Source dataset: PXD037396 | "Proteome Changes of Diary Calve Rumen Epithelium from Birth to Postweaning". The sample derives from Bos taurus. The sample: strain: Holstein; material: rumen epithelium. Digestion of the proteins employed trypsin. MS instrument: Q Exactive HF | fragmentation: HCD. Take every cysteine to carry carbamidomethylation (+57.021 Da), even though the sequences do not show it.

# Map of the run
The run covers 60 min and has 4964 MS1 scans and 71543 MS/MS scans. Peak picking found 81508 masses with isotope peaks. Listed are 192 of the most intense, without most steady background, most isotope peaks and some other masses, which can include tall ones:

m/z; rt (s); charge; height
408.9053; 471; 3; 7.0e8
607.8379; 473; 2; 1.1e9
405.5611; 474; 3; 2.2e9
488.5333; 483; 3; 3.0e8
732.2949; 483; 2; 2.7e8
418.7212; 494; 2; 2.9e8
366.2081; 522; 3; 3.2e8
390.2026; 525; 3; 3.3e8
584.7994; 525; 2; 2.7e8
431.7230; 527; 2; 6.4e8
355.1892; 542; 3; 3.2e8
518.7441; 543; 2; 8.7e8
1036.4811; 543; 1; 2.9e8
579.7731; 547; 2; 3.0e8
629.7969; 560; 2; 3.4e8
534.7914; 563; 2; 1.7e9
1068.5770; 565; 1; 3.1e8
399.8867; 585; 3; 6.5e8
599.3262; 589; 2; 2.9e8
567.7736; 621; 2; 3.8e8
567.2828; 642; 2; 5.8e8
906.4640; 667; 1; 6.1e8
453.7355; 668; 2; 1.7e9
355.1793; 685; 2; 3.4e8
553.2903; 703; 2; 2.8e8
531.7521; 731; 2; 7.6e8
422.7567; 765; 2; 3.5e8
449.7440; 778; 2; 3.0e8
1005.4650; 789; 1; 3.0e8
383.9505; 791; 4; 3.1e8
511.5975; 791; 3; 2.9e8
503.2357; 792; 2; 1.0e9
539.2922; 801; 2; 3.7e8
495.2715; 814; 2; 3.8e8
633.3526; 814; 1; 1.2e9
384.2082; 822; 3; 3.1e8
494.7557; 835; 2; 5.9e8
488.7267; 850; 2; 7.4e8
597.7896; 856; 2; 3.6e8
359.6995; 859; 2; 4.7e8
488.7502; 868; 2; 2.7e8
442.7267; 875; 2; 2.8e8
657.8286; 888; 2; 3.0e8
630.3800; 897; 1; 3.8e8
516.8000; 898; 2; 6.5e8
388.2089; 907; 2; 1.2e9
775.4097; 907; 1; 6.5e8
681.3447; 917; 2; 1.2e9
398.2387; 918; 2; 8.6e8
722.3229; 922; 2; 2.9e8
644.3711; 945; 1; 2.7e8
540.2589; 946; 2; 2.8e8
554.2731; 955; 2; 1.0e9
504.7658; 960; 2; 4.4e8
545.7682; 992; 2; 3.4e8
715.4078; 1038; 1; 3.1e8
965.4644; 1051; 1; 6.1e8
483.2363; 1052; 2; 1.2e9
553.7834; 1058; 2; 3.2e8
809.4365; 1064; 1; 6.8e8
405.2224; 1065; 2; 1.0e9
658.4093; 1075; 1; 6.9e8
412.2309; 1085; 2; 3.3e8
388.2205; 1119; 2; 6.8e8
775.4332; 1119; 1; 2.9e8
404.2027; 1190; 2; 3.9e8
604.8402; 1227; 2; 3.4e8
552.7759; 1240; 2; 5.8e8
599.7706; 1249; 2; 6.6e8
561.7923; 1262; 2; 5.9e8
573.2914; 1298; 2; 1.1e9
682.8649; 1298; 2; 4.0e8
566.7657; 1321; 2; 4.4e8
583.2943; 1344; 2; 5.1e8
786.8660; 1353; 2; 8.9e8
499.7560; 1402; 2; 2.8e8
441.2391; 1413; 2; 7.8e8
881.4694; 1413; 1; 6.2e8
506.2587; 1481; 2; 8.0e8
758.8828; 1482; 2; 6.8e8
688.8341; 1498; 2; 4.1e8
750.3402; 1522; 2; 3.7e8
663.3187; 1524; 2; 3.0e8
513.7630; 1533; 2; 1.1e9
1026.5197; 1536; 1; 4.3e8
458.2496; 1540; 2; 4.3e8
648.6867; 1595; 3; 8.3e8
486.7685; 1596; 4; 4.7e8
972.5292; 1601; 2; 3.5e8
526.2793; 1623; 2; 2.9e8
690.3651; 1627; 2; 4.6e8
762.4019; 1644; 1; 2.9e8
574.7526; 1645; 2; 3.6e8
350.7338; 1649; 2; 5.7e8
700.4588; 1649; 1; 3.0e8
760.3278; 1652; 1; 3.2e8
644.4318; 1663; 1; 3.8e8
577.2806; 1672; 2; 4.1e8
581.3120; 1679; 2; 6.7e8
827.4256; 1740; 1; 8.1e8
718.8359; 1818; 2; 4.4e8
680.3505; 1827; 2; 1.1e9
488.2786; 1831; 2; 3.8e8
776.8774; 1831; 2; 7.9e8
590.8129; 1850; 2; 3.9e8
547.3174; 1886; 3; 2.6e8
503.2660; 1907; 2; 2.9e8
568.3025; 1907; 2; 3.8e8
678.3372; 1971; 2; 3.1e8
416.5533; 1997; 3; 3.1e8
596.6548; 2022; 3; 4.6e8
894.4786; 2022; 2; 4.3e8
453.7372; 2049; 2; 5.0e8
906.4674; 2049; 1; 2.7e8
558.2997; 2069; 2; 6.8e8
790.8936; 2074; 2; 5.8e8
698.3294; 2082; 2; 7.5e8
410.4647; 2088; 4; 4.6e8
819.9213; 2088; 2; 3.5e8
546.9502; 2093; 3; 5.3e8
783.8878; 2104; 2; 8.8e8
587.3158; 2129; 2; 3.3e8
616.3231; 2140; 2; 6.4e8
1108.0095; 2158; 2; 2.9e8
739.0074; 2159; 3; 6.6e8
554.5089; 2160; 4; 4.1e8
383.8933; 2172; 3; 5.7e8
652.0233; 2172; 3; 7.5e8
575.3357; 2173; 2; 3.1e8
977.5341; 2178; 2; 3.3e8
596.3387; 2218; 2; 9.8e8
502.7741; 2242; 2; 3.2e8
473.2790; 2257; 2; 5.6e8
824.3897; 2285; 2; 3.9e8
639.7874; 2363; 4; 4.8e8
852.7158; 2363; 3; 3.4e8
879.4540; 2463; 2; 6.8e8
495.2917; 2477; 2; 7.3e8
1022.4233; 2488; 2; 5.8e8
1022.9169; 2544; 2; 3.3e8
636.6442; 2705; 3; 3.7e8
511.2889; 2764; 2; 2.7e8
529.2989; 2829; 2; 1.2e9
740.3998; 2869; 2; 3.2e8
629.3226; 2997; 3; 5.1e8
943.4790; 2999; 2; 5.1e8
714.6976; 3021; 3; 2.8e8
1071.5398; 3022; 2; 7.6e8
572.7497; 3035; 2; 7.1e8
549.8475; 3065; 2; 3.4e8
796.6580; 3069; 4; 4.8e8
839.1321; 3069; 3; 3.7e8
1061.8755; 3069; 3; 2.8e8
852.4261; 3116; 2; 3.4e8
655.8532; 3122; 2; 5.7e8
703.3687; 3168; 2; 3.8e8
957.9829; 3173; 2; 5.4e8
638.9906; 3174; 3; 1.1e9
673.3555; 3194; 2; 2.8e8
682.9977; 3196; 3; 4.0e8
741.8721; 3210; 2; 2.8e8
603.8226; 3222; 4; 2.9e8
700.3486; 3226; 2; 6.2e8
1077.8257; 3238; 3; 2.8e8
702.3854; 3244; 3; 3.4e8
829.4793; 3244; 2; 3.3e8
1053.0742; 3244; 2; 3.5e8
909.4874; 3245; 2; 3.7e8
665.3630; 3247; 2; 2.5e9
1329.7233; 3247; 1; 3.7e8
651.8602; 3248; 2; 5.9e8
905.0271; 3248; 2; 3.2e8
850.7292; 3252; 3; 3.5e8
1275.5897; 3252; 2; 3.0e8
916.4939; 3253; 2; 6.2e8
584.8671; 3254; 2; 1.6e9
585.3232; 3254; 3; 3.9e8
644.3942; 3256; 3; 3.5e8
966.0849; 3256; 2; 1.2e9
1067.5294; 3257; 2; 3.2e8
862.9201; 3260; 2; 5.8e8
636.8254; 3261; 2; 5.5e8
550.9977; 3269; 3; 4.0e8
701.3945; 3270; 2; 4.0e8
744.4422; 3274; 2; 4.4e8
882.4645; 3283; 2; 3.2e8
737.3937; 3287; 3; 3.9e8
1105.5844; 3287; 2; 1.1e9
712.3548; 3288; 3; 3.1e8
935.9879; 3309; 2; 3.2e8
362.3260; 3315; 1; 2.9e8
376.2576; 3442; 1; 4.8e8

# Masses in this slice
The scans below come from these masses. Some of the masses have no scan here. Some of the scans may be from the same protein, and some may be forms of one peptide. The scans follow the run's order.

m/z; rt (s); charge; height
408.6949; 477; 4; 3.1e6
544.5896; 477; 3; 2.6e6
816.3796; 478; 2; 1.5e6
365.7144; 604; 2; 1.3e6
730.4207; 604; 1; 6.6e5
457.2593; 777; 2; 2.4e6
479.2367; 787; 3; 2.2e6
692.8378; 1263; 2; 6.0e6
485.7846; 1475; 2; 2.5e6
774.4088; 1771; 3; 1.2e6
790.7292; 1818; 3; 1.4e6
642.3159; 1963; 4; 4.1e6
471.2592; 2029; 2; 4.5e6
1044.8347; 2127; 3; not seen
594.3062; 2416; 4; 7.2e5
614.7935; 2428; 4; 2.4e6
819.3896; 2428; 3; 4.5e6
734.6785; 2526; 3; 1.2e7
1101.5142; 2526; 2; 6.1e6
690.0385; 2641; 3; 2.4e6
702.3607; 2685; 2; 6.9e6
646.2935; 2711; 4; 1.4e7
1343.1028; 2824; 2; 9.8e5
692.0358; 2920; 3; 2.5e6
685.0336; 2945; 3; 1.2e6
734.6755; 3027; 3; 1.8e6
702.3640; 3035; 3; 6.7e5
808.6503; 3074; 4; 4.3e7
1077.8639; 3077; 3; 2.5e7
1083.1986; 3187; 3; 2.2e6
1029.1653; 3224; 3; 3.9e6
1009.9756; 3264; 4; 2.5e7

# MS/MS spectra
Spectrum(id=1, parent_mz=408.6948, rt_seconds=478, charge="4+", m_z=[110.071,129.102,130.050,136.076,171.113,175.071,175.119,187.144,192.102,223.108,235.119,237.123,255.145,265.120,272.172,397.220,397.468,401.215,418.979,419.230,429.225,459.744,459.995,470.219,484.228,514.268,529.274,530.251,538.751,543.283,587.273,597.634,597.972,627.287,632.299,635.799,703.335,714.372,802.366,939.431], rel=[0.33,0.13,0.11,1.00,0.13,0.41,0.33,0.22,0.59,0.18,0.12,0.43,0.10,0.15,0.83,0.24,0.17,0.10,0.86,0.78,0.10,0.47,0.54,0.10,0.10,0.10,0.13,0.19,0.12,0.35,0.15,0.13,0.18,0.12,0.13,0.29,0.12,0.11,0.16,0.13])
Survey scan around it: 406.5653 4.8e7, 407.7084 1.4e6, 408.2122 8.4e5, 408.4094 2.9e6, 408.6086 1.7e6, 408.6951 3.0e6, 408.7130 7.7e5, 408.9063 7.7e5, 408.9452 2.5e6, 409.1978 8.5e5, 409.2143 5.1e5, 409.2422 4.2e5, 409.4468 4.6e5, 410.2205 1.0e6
Fragment ions:
- 110.071: immonium H
- 136.076: immonium Y
- 175.119: y1
- 192.102: y3-H2O++
- 235.119: PH internal
- 237.123: a2
- 255.145: y2-NH3
- 265.120: b2
- 272.172: y2
- 401.215: y3
- 429.225: PPPH internal
- 470.219: y8++
- 530.251: y4
- 538.751: y9++
- 587.273: y10++
- 627.287: y11-NH3++
- 635.799: y11++
- 802.366: y7
- 939.431: y8
Ranking:
1. YTPPPHHSGQEEPR (secure)
Source protein: NADH dehydrogenase [ubiquinone] iron-sulfur protein 5 (NDUFS5, Q02379)

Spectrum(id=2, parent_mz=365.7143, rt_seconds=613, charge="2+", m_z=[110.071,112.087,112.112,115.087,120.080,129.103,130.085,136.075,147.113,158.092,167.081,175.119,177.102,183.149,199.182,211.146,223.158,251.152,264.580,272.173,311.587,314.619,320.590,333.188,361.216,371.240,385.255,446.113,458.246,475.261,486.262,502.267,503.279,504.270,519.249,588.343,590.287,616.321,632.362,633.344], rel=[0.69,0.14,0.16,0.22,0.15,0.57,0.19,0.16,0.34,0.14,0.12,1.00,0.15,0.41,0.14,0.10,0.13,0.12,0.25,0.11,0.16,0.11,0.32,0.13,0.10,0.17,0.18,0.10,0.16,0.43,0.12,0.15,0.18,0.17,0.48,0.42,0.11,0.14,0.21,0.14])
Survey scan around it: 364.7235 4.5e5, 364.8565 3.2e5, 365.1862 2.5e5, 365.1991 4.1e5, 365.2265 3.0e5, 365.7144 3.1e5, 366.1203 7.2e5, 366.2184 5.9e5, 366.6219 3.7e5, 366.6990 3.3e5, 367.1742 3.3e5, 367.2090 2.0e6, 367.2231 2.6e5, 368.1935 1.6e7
Fragment ions:
- 112.087: immonium R-NH3
- 115.087: a2
- 158.092: y1-NH3
- 175.119: y1
- 361.216: y3
- 475.261: y4
- 588.343: y5
Ranking:
1. AALNSVR (probable)
Source protein: Na(+)/H(+) exchange regulatory cofactor NHE-RF1 (NHERF1, Q3SZK8)

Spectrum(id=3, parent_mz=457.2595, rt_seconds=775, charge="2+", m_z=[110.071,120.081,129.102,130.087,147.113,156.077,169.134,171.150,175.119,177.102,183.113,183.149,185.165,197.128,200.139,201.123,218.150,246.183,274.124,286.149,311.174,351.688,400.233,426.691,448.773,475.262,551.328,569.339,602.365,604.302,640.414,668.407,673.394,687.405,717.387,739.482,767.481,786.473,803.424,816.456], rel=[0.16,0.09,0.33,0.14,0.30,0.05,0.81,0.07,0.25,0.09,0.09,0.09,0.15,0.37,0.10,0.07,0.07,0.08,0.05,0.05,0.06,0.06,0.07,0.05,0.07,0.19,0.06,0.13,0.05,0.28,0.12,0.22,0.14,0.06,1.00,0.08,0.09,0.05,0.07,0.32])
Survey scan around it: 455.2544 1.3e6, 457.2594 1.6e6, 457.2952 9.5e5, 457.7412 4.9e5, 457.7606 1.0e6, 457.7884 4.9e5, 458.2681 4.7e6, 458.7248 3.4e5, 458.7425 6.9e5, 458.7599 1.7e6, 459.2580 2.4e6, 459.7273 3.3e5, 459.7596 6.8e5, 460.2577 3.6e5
Fragment ions:
- 169.134: a2
- 175.119: y1
- 197.128: b2
- 286.149: y2-NH3
- 475.262: y4
- 604.302: y5
- 717.387: y6
- 816.456: y7
Ranking:
1. PVLETAQR (secure)
Source protein: Persulfide dioxygenase ETHE1, mitochondrial (ETHE1, Q3T094)

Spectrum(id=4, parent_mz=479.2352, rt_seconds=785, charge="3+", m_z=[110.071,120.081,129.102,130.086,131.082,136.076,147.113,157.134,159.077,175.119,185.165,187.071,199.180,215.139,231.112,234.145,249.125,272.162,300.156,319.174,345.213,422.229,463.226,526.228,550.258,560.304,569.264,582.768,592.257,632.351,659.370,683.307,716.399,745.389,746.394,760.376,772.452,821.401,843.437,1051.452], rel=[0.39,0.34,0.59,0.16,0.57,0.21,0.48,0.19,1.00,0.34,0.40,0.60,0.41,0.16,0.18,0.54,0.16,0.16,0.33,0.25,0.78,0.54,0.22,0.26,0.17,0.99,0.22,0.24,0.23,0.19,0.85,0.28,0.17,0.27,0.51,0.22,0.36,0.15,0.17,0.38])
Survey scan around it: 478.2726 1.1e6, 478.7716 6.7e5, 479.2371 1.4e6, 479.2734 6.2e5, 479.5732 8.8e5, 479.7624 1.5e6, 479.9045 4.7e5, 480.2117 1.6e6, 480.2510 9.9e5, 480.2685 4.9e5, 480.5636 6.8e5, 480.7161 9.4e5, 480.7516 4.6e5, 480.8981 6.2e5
Fragment ions:
- 129.102: y1-H2O
- 130.086: y1-NH3
- 131.082: a2
- 147.113: y1
- 159.077: b2
- 234.145: y2
- 272.162: b3
- 526.228: y9++
- 582.768: y10++
- 592.257: y5
- 821.401: y7
- 1051.452: y9
Ranking:
1. SALLDDTKDQDSK (secure)
Source protein: Glutaredoxin-related protein 5, mitochondrial (GLRX5, A6QLZ6)
Looks chimeric with: DALVSQPTK [z=2] - b2 187.071, b3 300.156, y3 345.213, y5 560.304, y6 659.370, y7 772.452

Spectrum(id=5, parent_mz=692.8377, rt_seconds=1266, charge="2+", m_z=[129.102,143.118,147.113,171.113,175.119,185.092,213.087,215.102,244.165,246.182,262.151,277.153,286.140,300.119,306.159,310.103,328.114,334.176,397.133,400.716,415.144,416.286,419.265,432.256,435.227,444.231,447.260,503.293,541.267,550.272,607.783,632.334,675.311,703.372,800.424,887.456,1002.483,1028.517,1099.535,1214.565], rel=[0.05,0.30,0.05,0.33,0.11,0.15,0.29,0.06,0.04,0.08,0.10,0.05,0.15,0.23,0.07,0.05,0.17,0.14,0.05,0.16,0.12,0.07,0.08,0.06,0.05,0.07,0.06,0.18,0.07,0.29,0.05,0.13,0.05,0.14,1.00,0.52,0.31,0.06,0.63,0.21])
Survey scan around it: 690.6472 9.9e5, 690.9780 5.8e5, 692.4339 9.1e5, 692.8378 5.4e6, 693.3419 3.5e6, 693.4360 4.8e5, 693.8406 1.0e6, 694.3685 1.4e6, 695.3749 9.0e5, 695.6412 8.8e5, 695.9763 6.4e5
Fragment ions:
- 143.118: a2
- 171.113: b2
- 175.119: y1
- 185.092: SP internal
- 213.087: DP internal
- 215.102: VD internal
- 286.140: b3
- 300.119: PDS internal
- 328.114: DPD internal
- 400.716: y8++
- 415.144: DPDS internal
- 432.256: y4
- 435.227: y9-H2O++
- 444.231: y9++
- 503.293: y5
- 541.267: y11-H2O++
- 550.272: y11++
- 607.783: y12++
- 632.334: y6
- 703.372: y7
- 800.424: y8
- 887.456: y9
- 1002.483: y10
- 1099.535: y11
- 1214.565: y12
Ranking:
1. AVDPDSPAEASGLR (secure)
Source protein: Na(+)/H(+) exchange regulatory cofactor NHE-RF1 (NHERF1, Q3SZK8)

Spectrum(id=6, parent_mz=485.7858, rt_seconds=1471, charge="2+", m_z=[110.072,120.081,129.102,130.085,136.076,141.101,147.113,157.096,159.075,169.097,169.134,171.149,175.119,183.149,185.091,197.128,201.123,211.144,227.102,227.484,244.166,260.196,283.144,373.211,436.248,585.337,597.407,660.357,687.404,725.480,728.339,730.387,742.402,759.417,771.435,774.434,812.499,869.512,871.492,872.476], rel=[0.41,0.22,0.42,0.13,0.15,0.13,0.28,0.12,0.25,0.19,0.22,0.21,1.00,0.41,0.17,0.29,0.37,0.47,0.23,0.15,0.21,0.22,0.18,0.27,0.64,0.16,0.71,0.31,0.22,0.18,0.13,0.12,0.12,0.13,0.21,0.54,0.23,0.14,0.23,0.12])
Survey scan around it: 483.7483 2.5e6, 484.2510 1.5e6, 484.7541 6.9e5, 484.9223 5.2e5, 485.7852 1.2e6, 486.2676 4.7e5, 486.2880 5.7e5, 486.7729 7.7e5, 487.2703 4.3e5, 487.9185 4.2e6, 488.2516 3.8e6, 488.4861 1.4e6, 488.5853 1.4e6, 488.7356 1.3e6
Fragment ions:
- 159.075: b2
- 175.119: y1
- 597.407: y5
- 725.480: y7
- 812.499: y8
- 869.512: y9
Ranking:
1. TGSGAPVLLR (probable)
2. VPSGLQELK (outside chance)
Source protein: Persulfide dioxygenase ETHE1, mitochondrial (ETHE1, Q3T094)

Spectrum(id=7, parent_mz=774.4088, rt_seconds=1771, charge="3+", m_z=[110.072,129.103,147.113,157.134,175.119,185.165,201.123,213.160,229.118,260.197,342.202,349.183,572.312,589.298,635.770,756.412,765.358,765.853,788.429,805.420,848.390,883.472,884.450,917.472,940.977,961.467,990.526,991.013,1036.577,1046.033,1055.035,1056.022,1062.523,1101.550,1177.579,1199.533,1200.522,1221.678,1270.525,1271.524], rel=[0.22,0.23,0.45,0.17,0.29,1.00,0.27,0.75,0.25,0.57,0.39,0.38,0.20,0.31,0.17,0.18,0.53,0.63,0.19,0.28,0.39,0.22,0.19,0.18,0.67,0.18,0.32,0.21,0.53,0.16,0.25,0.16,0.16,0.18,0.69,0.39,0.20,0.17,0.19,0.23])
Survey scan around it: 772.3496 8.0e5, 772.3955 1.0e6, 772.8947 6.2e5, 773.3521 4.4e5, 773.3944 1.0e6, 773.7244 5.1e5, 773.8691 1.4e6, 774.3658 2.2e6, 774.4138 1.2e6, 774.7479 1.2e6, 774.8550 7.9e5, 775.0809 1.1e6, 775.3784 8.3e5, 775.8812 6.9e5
Fragment ions:
- 110.072: immonium H
- 129.103: y1-H2O
- 147.113: y1
- 185.165: a2
- 201.123: y4-NH3++
- 213.160: b2
- 229.118: VE internal
- 260.197: y2
- 342.202: b3
- 805.420: y15++
- 883.472: y17++
- 940.977: y18++
- 1036.577: y10
- 1046.033: y20-H2O++
- 1055.035: y20++
Ranking:
1. IVEVN(deam)GVCVEGKPHGEVVSAIK (probable)
Source protein: Na(+)/H(+) exchange regulatory cofactor NHE-RF1 (NHERF1, Q3SZK8)

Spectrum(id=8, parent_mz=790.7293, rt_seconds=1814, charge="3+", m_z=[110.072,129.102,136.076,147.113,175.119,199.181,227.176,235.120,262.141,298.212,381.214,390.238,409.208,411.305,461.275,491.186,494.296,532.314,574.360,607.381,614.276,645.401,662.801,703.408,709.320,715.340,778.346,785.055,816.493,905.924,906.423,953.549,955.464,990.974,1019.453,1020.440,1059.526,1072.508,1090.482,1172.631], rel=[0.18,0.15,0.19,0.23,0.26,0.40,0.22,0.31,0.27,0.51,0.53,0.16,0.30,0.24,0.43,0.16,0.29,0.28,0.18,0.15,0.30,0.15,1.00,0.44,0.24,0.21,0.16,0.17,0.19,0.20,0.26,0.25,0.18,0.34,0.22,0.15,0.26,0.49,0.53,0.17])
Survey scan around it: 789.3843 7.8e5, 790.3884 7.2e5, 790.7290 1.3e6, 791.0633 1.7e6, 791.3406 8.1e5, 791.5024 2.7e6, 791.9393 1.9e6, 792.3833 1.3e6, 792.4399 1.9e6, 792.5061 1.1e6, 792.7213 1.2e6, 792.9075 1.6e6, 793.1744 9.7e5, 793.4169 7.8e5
Fragment ions:
- 110.072: immonium H
- 136.076: immonium Y
- 175.119: y1
- 199.181: a2
- 227.176: b2
- 390.238: b3
- 461.275: b4
- 703.408: y7
- 709.320: b12++
- 715.340: y19+++
- 785.055: precursor-NH3+++
- 816.493: y8
- 905.924: y16++
- 906.423: y16++ 13C
- 953.549: y9
- 955.464: y17++
- 990.974: y18++
Ranking:
1. LLYAVNTHCHADHITGSGLLR with a sodium ion in place of a proton (+21.982 Da); the site is not settled (uncertain)
Source protein: Persulfide dioxygenase ETHE1, mitochondrial (ETHE1, Q3T094), if the peptide is right

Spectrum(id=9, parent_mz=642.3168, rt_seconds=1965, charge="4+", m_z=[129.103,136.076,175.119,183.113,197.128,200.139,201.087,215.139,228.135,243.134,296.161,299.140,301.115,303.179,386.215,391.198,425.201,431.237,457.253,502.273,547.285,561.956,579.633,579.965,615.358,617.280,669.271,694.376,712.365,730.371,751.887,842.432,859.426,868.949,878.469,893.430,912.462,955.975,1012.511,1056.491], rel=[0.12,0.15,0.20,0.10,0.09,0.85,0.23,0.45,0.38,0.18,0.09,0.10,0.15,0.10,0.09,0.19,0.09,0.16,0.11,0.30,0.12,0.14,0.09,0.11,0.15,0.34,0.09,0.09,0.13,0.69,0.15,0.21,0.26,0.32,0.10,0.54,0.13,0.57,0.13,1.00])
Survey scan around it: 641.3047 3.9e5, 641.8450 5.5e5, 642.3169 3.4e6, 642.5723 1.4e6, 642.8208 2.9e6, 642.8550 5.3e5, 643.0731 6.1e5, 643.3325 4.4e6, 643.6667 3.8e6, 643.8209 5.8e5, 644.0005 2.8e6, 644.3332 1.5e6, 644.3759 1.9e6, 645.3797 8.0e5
Fragment ions:
- 136.076: immonium Y
- 175.119: y1
- 215.139: a2
- 243.134: b2
- 301.115: GDQ internal
- 303.179: y2
- 547.285: y13+++
- 579.633: y14+++
- 579.965: y14+++ 13C
- 694.376: y11++
- 751.887: y12++
- 868.949: y14++
- 912.462: y15++
- 955.975: y16++
- 1012.511: y17++
Ranking:
1. LEGDQISSPHDVLAEYQQRPQR (probable)
Source protein: Uridine phosphorylase (UPP1, A5PJH9)

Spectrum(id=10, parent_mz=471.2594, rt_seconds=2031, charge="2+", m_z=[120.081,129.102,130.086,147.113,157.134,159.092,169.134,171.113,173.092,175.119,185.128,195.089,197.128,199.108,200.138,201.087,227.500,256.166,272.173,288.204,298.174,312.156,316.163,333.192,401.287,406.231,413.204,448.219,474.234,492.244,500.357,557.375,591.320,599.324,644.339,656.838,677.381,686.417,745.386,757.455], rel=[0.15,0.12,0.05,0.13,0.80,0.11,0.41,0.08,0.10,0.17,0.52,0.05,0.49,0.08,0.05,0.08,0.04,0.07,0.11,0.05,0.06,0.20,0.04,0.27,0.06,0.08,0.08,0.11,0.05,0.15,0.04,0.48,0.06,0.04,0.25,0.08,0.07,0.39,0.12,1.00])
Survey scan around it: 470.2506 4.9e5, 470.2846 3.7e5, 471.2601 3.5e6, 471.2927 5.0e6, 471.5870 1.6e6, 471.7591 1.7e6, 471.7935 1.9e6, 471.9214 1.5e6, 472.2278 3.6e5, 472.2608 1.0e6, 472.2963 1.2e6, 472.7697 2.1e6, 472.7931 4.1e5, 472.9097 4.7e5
Fragment ions:
- 169.134: a2
- 175.119: y1
- 197.128: b2
- 288.204: y2
- 298.174: a3
- 413.204: y7-NH3++
- 599.324: y5-NH3
- 745.386: y6
Ranking:
1. VPEVNDLR (probable)
Source protein: Sulfotransferase (CHST1, A4IFE8)
Looks chimeric with: ALAEGVLLR [z=2] - b2 185.128, b3 256.166, y3 401.287, y4 500.357, y5 557.375, y6 686.417, y7 757.455

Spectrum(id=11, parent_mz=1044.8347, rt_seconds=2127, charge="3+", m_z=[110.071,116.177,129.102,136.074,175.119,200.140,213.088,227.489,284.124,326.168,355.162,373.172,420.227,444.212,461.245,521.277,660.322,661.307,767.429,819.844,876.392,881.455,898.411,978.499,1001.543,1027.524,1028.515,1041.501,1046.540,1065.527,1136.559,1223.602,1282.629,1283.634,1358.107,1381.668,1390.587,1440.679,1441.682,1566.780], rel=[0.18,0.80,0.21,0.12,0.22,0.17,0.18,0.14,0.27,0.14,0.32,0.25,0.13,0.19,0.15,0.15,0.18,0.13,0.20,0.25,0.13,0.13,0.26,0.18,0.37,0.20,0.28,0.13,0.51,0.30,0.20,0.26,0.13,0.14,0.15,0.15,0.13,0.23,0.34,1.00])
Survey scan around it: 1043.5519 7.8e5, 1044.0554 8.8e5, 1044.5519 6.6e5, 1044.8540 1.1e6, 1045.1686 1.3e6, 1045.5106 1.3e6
Fragment ions:
- 110.071: immonium H
- 129.102: y1-H2O
- 284.124: b3-H2O
- 355.162: b4-H2O
- 373.172: b4
- 420.227: y4
- 444.212: b5
- 767.429: y7
- 819.844: b15++
- 876.392: b16++
- 881.455: y8
- 1041.501: y9
- 1282.629: y11
- 1283.634: y11 13C
Ranking:
1. (ac)-ASTAAETEKPEDHNDLVQLCNPHIAAMK (probable)
Source protein: Uridine phosphorylase (UPP1, A5PJH9)

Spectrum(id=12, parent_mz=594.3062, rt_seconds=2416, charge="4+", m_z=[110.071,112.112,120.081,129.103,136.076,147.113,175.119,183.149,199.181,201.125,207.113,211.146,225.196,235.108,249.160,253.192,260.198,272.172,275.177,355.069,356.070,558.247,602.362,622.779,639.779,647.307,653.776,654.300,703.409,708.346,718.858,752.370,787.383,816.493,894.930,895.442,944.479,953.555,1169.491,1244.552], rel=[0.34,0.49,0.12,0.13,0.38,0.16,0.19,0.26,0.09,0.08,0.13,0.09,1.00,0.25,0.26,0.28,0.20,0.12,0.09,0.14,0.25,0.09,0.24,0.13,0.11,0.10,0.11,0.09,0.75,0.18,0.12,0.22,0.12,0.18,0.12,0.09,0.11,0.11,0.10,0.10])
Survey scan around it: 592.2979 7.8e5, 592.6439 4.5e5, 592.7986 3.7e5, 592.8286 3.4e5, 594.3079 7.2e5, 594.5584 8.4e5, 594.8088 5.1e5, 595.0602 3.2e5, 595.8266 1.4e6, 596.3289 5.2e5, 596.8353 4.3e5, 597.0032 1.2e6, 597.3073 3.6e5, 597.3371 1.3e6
Fragment ions:
- 110.071: immonium H
- 112.112: a1
- 136.076: immonium Y
- 175.119: y1
- 207.113: YA-CO internal
- 225.196: a2
- 235.108: YA internal
- 253.192: b2
- 602.362: y6
- 703.409: y7
- 718.858: y13++
- 787.383: y14++
- 816.493: y8
- 894.930: y16++
- 953.555: y9
Ranking:
1. (+26)-LLYAVNTHCHADHITGSGLLR (favoured)
Source protein: Persulfide dioxygenase ETHE1, mitochondrial (ETHE1, Q3T094), if the peptide is right

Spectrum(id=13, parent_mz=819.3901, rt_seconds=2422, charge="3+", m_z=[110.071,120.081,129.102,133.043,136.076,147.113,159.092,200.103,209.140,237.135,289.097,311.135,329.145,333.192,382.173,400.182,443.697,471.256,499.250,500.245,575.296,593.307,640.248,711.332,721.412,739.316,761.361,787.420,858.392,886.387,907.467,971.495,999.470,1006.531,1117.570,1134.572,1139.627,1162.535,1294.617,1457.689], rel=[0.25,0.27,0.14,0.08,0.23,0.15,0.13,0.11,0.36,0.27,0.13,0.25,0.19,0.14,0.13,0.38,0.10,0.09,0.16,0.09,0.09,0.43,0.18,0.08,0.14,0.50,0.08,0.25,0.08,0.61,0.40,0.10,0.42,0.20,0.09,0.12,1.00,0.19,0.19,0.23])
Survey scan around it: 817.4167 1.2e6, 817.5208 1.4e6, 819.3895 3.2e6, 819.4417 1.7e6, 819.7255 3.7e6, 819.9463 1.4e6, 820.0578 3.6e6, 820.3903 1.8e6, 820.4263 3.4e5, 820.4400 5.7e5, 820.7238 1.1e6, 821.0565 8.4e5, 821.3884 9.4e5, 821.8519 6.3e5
Fragment ions:
- 110.071: immonium H
- 120.081: immonium F
- 129.102: y1-H2O
- 133.043: immonium C(cam)
- 136.076: immonium Y
- 147.113: y1
- 159.092: immonium W
- 209.140: a2
- 237.135: b2
- 289.097: CQ internal
- 333.192: y2
- 443.697: b8++
- 500.245: b9++
- 575.296: y4-H2O
- 593.307: y4
- 640.248: b6
- 721.412: y5
- 739.316: b7
- 858.392: a8
- 886.387: b8
- 907.467: y7
- 999.470: b9
- 1006.531: y8
- 1117.570: y9-NH3
- 1162.535: b10
- 1294.617: y10
- 1457.689: y11
Ranking:
1. HVGEGCVFIYCQVGEKPYWK (secure)
Source protein: Thioredoxin domain-containing protein 17 (TXNDC17, A0AAA9T355)

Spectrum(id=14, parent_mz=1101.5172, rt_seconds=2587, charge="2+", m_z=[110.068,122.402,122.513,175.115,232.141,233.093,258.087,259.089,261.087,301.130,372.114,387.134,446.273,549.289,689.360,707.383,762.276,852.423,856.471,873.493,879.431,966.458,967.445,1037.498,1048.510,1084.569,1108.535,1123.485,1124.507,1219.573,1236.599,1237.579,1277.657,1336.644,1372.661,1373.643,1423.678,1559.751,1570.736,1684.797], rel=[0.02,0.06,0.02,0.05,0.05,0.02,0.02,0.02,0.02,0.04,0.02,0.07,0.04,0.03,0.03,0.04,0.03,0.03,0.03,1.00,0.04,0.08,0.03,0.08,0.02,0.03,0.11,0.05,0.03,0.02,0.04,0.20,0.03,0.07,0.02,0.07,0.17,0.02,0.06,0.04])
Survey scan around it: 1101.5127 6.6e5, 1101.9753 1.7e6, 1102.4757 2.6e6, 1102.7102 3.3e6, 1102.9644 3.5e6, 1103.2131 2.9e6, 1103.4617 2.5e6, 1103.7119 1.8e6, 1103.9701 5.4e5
Fragment ions:
- 232.141: y2
- 689.360: y6-H2O
- 707.383: y6
- 879.431: y8
- 966.458: b9
- 1123.485: y10
- 1219.573: y11-NH3
- 1236.599: y11
- 1373.643: y12
- 1559.751: y13
Ranking:
1. LSGAQADWHIEDGDSIQFGR (probable)
Source protein: Persulfide dioxygenase ETHE1, mitochondrial (ETHE1, Q3T094)
Looks chimeric with: EMEENFSVEAANYQDTIGR [z=2] - y4 446.273, y7 852.423, y9 1037.498, y10 1108.535, y11 1237.579, y12 1336.644, y13 1423.678, y15 1684.797

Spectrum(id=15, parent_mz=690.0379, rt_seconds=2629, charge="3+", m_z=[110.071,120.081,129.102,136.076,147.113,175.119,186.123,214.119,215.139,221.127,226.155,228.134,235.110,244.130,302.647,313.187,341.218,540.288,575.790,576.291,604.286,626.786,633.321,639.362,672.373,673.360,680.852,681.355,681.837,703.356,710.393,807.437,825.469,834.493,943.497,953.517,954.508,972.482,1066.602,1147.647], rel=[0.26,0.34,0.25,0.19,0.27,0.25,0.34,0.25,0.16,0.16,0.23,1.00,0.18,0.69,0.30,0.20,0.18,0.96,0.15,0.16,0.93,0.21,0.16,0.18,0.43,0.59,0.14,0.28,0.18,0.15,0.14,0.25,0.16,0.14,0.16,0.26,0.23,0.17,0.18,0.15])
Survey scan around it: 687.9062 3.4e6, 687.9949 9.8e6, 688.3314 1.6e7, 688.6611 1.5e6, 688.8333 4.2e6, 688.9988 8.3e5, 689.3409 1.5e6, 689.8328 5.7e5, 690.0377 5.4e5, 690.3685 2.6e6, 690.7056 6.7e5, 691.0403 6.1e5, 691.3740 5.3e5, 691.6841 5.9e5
Fragment ions:
- 120.081: immonium F
- 175.119: y1
- 228.134: b2
- 302.647: y5++
- 341.218: b3
- 540.288: y5-CH4SO
- 604.286: y5
- 703.356: y6
- 710.393: y7-CH4SO
- 1147.647: b10
Ranking:
1. LNLPKPQQIDFAVPANM(ox)R (probable)
Source protein: Persulfide dioxygenase ETHE1, mitochondrial (ETHE1, Q3T094)

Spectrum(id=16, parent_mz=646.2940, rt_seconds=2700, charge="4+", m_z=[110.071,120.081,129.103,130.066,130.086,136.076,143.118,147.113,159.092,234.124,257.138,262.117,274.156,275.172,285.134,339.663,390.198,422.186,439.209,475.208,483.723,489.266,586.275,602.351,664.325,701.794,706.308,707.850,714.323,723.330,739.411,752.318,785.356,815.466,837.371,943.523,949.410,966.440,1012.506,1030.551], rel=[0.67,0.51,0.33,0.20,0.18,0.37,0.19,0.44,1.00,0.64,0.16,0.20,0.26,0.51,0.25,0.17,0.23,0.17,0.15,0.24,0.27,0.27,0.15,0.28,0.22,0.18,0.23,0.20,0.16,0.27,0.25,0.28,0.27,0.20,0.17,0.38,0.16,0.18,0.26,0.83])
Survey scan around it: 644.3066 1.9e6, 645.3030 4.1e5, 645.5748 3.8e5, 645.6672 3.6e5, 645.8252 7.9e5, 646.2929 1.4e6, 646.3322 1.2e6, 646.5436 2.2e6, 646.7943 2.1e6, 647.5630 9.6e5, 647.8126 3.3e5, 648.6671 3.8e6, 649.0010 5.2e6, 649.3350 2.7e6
Fragment ions: -
Ranking: unassigned

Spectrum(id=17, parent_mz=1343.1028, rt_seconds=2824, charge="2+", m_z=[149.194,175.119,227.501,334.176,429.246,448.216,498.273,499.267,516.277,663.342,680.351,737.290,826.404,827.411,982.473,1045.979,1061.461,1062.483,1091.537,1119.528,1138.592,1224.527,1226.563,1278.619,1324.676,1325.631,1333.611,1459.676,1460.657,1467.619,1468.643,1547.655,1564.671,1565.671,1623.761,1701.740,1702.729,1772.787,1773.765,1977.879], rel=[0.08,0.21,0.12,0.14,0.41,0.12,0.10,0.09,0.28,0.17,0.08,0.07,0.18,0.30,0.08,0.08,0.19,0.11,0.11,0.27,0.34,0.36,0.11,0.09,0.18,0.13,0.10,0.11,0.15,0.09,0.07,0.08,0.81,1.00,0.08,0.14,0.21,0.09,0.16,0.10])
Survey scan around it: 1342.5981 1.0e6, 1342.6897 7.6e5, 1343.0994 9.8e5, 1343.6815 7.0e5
Fragment ions:
- 175.119: y1
- 334.176: b3
- 448.216: y4
- 737.290: y6
- 982.473: b9
- 1061.461: y9
- 1091.537: a10
- 1119.528: b10
- 1224.527: y10
- 1459.676: b14
- 1467.619: y13
- 1547.655: y14-NH3
- 1564.671: y14
- 1565.671: y14 13C
- 1701.740: y15
- 1702.729: y15 13C
- 1772.787: y16
Ranking:
1. YVAMELGFAHPGADYPNICEGTDR with an M+2 precursor (probable)
Source protein: Uridine phosphorylase (UPP1, A5PJH9)

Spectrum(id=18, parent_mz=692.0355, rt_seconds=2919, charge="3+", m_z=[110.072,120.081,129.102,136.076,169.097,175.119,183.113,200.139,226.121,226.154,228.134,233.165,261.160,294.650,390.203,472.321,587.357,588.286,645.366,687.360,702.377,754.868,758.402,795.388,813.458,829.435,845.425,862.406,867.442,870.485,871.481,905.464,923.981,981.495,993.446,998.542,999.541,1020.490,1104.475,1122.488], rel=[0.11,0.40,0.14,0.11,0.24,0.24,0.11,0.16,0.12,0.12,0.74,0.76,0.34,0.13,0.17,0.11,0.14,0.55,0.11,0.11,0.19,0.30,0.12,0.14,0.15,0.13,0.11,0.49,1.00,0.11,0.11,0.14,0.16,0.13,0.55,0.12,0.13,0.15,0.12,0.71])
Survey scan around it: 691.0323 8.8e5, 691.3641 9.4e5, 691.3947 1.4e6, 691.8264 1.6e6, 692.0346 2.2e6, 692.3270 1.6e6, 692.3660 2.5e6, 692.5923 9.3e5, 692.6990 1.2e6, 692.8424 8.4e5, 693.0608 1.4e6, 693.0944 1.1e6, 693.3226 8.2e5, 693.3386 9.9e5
Fragment ions: -
Ranking: none found

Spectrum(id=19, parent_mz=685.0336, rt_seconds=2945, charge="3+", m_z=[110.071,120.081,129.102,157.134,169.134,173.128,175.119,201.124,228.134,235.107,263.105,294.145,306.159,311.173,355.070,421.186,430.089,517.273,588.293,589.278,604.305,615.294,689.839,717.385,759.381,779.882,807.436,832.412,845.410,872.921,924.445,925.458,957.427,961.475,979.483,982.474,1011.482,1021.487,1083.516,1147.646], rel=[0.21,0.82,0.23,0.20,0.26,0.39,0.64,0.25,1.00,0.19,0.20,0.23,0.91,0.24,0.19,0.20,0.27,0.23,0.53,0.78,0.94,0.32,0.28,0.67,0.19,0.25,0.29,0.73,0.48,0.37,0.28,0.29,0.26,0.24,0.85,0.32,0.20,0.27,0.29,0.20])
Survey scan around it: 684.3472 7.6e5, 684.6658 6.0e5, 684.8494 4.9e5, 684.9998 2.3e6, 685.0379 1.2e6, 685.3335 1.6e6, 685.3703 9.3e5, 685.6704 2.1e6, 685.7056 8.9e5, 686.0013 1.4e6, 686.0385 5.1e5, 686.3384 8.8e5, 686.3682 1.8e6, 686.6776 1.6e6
Relative to scan 15, this peptide measures about 15.01 Da lighter. Shared peaks include that scan's b2, b10 and y1. Moved by the same mass: scan 15's y5 to 589.278.
Fragment ions:
- 120.081: immonium F
- 175.119: y1
- 228.134: b2
- 306.159: y2
- 421.186: y3
- 589.278: y5
- 759.381: y7
- 1147.646: b10
Ranking:
1. LNLPKPQQIDFAVPAN(deam)MR (probable)
Source protein: Persulfide dioxygenase ETHE1, mitochondrial (ETHE1, Q3T094)

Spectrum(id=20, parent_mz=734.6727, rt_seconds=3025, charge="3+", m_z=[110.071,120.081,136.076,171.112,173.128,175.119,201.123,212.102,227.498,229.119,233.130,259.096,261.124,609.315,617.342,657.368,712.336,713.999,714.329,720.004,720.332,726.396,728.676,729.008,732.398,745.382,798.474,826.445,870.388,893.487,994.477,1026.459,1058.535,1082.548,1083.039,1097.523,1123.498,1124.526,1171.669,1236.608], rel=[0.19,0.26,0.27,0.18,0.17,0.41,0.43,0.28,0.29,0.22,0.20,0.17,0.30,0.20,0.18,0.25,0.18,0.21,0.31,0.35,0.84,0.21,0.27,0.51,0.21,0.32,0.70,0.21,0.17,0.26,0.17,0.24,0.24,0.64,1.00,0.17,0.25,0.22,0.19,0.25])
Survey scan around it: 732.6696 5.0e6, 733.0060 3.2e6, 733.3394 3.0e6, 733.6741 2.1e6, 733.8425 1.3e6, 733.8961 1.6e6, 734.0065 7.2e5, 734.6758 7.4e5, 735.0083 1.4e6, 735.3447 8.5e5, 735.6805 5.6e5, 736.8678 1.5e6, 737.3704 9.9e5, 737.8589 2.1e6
Fragment ions:
- 110.071: immonium H
- 120.081: immonium F
- 173.128: a2
- 175.119: y1
- 201.123: b2
- 728.676: precursor-H2O+++
- 729.008: precursor-NH3+++
- 994.477: y9
- 1123.498: y10
- 1236.608: y11
Ranking:
1. LSGAQADWHIEDGDSIQFGR (probable)
Source protein: Persulfide dioxygenase ETHE1, mitochondrial (ETHE1, Q3T094)

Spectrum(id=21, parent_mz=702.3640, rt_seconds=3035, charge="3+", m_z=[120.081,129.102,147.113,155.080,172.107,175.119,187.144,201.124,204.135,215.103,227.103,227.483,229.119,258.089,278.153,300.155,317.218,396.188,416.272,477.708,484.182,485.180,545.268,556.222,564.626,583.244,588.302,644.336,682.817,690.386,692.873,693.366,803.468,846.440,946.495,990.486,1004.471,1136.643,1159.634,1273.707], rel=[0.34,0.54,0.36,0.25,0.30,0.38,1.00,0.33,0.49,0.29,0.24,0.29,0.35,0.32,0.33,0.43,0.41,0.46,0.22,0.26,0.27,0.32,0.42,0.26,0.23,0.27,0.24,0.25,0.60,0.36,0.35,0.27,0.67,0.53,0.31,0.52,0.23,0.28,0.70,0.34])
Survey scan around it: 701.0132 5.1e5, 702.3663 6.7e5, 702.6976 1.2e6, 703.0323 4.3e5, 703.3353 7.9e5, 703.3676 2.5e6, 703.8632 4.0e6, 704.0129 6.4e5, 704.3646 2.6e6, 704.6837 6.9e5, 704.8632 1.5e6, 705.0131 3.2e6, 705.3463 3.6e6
Fragment ions:
- 120.081: immonium F
- 129.102: y1-H2O
- 147.113: y1
- 172.107: a2
- 204.135: y2
- 317.218: y3
- 396.188: b4-H2O
- 846.440: y14++
- 1159.634: y10
Ranking:
1. QAVDPCFKPEFEQIVLGK (probable)
Source protein: Uridine phosphorylase (UPP1, A5PJH9)

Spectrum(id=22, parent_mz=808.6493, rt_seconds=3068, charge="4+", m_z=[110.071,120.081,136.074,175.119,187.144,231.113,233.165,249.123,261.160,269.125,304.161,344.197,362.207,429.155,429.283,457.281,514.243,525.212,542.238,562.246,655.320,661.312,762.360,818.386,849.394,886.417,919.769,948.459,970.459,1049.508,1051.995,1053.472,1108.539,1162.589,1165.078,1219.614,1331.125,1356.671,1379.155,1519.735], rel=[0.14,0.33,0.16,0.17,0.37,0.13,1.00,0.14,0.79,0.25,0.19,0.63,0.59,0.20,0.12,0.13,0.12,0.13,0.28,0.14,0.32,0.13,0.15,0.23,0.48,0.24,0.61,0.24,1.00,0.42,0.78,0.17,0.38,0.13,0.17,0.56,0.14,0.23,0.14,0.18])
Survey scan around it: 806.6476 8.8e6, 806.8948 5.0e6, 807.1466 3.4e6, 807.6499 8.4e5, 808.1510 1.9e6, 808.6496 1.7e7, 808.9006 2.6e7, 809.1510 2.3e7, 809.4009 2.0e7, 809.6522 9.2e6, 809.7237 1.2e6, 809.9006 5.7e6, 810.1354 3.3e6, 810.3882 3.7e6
Fragment ions:
- 110.071: immonium H
- 120.081: immonium F
- 136.074: immonium Y
- 175.119: y1
- 231.113: FT-H2O internal
- 233.165: a2
- 249.123: FT internal
- 261.160: b2
- 269.125: PGN internal
- 304.161: y2
- 344.197: b3-H2O
- 362.207: b3
- 429.155: PGNC internal
- 457.281: b4-H2O
- 542.238: PGNCL internal
- 562.246: y4
- 655.320: PGNCLI internal
- 661.312: y5
- 762.360: y6
- 849.394: y7
- 886.417: y15++
- 919.769: y24+++
- 948.459: y8
- 970.459: y17++
- 1049.508: y9
- 1051.995: y18++
- 1108.539: y19++
- 1162.589: y10
- 1165.078: y20++
- 1219.614: y11
- 1356.671: y12
- 1379.155: y24++
- 1519.735: y13
Ranking:
1. IFTLPGNCLIYPAHDYHGLTVSTVEEER (secure)
Source protein: Persulfide dioxygenase ETHE1, mitochondrial (ETHE1, Q3T094)

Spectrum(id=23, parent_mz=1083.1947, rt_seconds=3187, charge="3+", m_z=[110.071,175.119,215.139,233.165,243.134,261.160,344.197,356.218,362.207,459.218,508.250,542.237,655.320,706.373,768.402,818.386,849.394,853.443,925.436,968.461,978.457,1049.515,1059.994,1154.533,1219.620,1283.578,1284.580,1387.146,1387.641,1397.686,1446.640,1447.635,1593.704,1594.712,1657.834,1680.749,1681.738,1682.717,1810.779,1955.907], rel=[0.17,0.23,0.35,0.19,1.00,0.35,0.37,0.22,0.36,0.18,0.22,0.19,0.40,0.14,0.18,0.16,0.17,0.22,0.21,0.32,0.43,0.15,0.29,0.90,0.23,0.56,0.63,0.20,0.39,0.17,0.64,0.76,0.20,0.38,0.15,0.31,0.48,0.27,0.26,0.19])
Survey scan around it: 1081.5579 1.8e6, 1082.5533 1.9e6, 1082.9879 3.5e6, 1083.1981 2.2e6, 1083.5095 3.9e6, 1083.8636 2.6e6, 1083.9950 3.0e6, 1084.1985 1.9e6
Fragment ions:
- 110.071: immonium H
- 175.119: y1
- 233.165: a2
- 261.160: b2
- 344.197: b3-H2O
- 362.207: b3
- 542.237: PGNCL internal
- 655.320: PGNCLI internal
- 849.394: y7
- 978.457: y17++
- 1049.515: y9
- 1059.994: y18++
- 1219.620: y11
- 1387.146: y24++
- 1387.641: y24++ 13C
- 1955.907: y17
Ranking:
1. IFTLPGNCLIYP(ox)AHDYHGLTVSTVEEER (outside chance)
Source protein: Persulfide dioxygenase ETHE1, mitochondrial (ETHE1, Q3T094), if the peptide is right

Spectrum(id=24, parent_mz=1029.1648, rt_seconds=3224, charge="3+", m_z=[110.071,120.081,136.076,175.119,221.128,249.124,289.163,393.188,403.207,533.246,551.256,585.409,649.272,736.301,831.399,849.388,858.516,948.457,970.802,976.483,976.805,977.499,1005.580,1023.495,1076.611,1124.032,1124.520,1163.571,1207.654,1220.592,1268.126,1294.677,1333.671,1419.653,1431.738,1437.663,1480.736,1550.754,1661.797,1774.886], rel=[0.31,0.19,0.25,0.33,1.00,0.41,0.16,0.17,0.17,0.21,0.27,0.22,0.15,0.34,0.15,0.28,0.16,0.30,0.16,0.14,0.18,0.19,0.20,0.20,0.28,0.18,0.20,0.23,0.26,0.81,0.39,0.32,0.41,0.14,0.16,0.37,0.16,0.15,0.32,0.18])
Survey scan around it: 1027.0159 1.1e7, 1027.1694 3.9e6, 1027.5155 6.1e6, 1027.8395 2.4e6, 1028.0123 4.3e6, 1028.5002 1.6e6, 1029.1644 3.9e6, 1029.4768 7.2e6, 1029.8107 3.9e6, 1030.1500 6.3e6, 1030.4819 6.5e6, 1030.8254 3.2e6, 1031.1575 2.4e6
Fragment ions:
- 110.071: immonium H
- 120.081: immonium F
- 175.119: y1
- 393.188: PGHT internal
- 533.246: b11++
- 551.256: b6
- 585.409: y5
- 831.399: y15++
- 858.516: y8
- 976.483: y27+++
- 1005.580: y9
- 1023.495: precursor-NH3+++
- 1076.611: y10
- 1207.654: y11
- 1268.126: y23++
- 1294.677: y12
- 1431.738: y13
- 1661.797: y15
- 1774.886: y16
Ranking:
1. ASPGHTPGCVTFVLN(deam)DHSMAFTGDALLIR (probable)
Source protein: Persulfide dioxygenase ETHE1, mitochondrial (ETHE1, Q3T094)

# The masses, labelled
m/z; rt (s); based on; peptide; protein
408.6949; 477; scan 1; YTPPPHHSGQEEPR; NDUFS5
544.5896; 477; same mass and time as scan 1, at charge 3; YTPPPHHSGQEEPR; NDUFS5
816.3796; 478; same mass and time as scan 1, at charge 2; YTPPPHHSGQEEPR; NDUFS5
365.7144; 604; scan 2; AALNSVR; NHERF1
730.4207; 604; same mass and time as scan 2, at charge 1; AALNSVR; NHERF1
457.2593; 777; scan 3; PVLETAQR; ETHE1
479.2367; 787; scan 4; SALLDDTKDQDSK; GLRX5
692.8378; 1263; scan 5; AVDPDSPAEASGLR; NHERF1
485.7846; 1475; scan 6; TGSGAPVLLR; ETHE1
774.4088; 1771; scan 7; IVEVN(deam)GVCVEGKPHGEVVSAIK; NHERF1
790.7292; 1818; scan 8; LLYAVNTHCHADHITGSGLLR + a sodium ion in place of a proton (+21.982 Da) (site open) (only a guess); ETHE1, if the peptide is right
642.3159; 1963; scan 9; LEGDQISSPHDVLAEYQQRPQR; UPP1
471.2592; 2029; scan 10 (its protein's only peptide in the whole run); VPEVNDLR; CHST1 (rests on one peptide)
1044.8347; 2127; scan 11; (ac)-ASTAAETEKPEDHNDLVQLCNPHIAAMK; UPP1
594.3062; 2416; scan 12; (+26)-LLYAVNTHCHADHITGSGLLR (uncertain); ETHE1, if the peptide is right
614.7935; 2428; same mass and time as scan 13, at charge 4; HVGEGCVFIYCQVGEKPYWK; TXNDC17
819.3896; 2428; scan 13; HVGEGCVFIYCQVGEKPYWK; TXNDC17
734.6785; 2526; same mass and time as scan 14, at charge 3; LSGAQADWHIEDGDSIQFGR; ETHE1
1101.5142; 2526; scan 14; LSGAQADWHIEDGDSIQFGR; ETHE1
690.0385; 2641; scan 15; LNLPKPQQIDFAVPANM(ox)R; ETHE1
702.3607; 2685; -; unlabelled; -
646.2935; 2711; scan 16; unlabelled; -
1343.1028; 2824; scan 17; YVAMELGFAHPGADYPNICEGTDR with an M+2 precursor; UPP1
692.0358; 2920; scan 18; unlabelled; -
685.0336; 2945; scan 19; LNLPKPQQIDFAVPAN(deam)MR; ETHE1
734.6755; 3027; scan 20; LSGAQADWHIEDGDSIQFGR; ETHE1
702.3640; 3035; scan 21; QAVDPCFKPEFEQIVLGK; UPP1
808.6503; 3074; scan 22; IFTLPGNCLIYPAHDYHGLTVSTVEEER; ETHE1
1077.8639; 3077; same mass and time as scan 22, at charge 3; IFTLPGNCLIYPAHDYHGLTVSTVEEER; ETHE1
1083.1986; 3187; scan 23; IFTLPGNCLIYP(ox)AHDYHGLTVSTVEEER (only a guess); ETHE1, if the peptide is right
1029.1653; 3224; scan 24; ASPGHTPGCVTFVLN(deam)DHSMAFTGDALLIR; ETHE1
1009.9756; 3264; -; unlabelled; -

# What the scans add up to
- Scans 2, 5 and 7: 3 peptides of Na(+)/H(+) exchange regulatory cofactor NHE-RF1 (NHERF1, Q3SZK8). These scans cover residues 81-87, 189-202 and 207-228 of its 368 residues.
- Scans 3, 6, 14, 15, 19, 20, 22 and 24: 6 peptides of Persulfide dioxygenase ETHE1, mitochondrial (ETHE1, Q3T094). These scans cover residues 17-26, 53-60, 105-124, 131-159, 182-209 and 229-246 of its 254 residues. Scans 8, 12 and 23 may belong here too.
- Scans 9, 11, 17 and 21: 4 peptides of Uridine phosphorylase (UPP1, A5PJH9). These scans cover residues 2-29, 70-93, 156-173 and 275-296 of its 309 residues.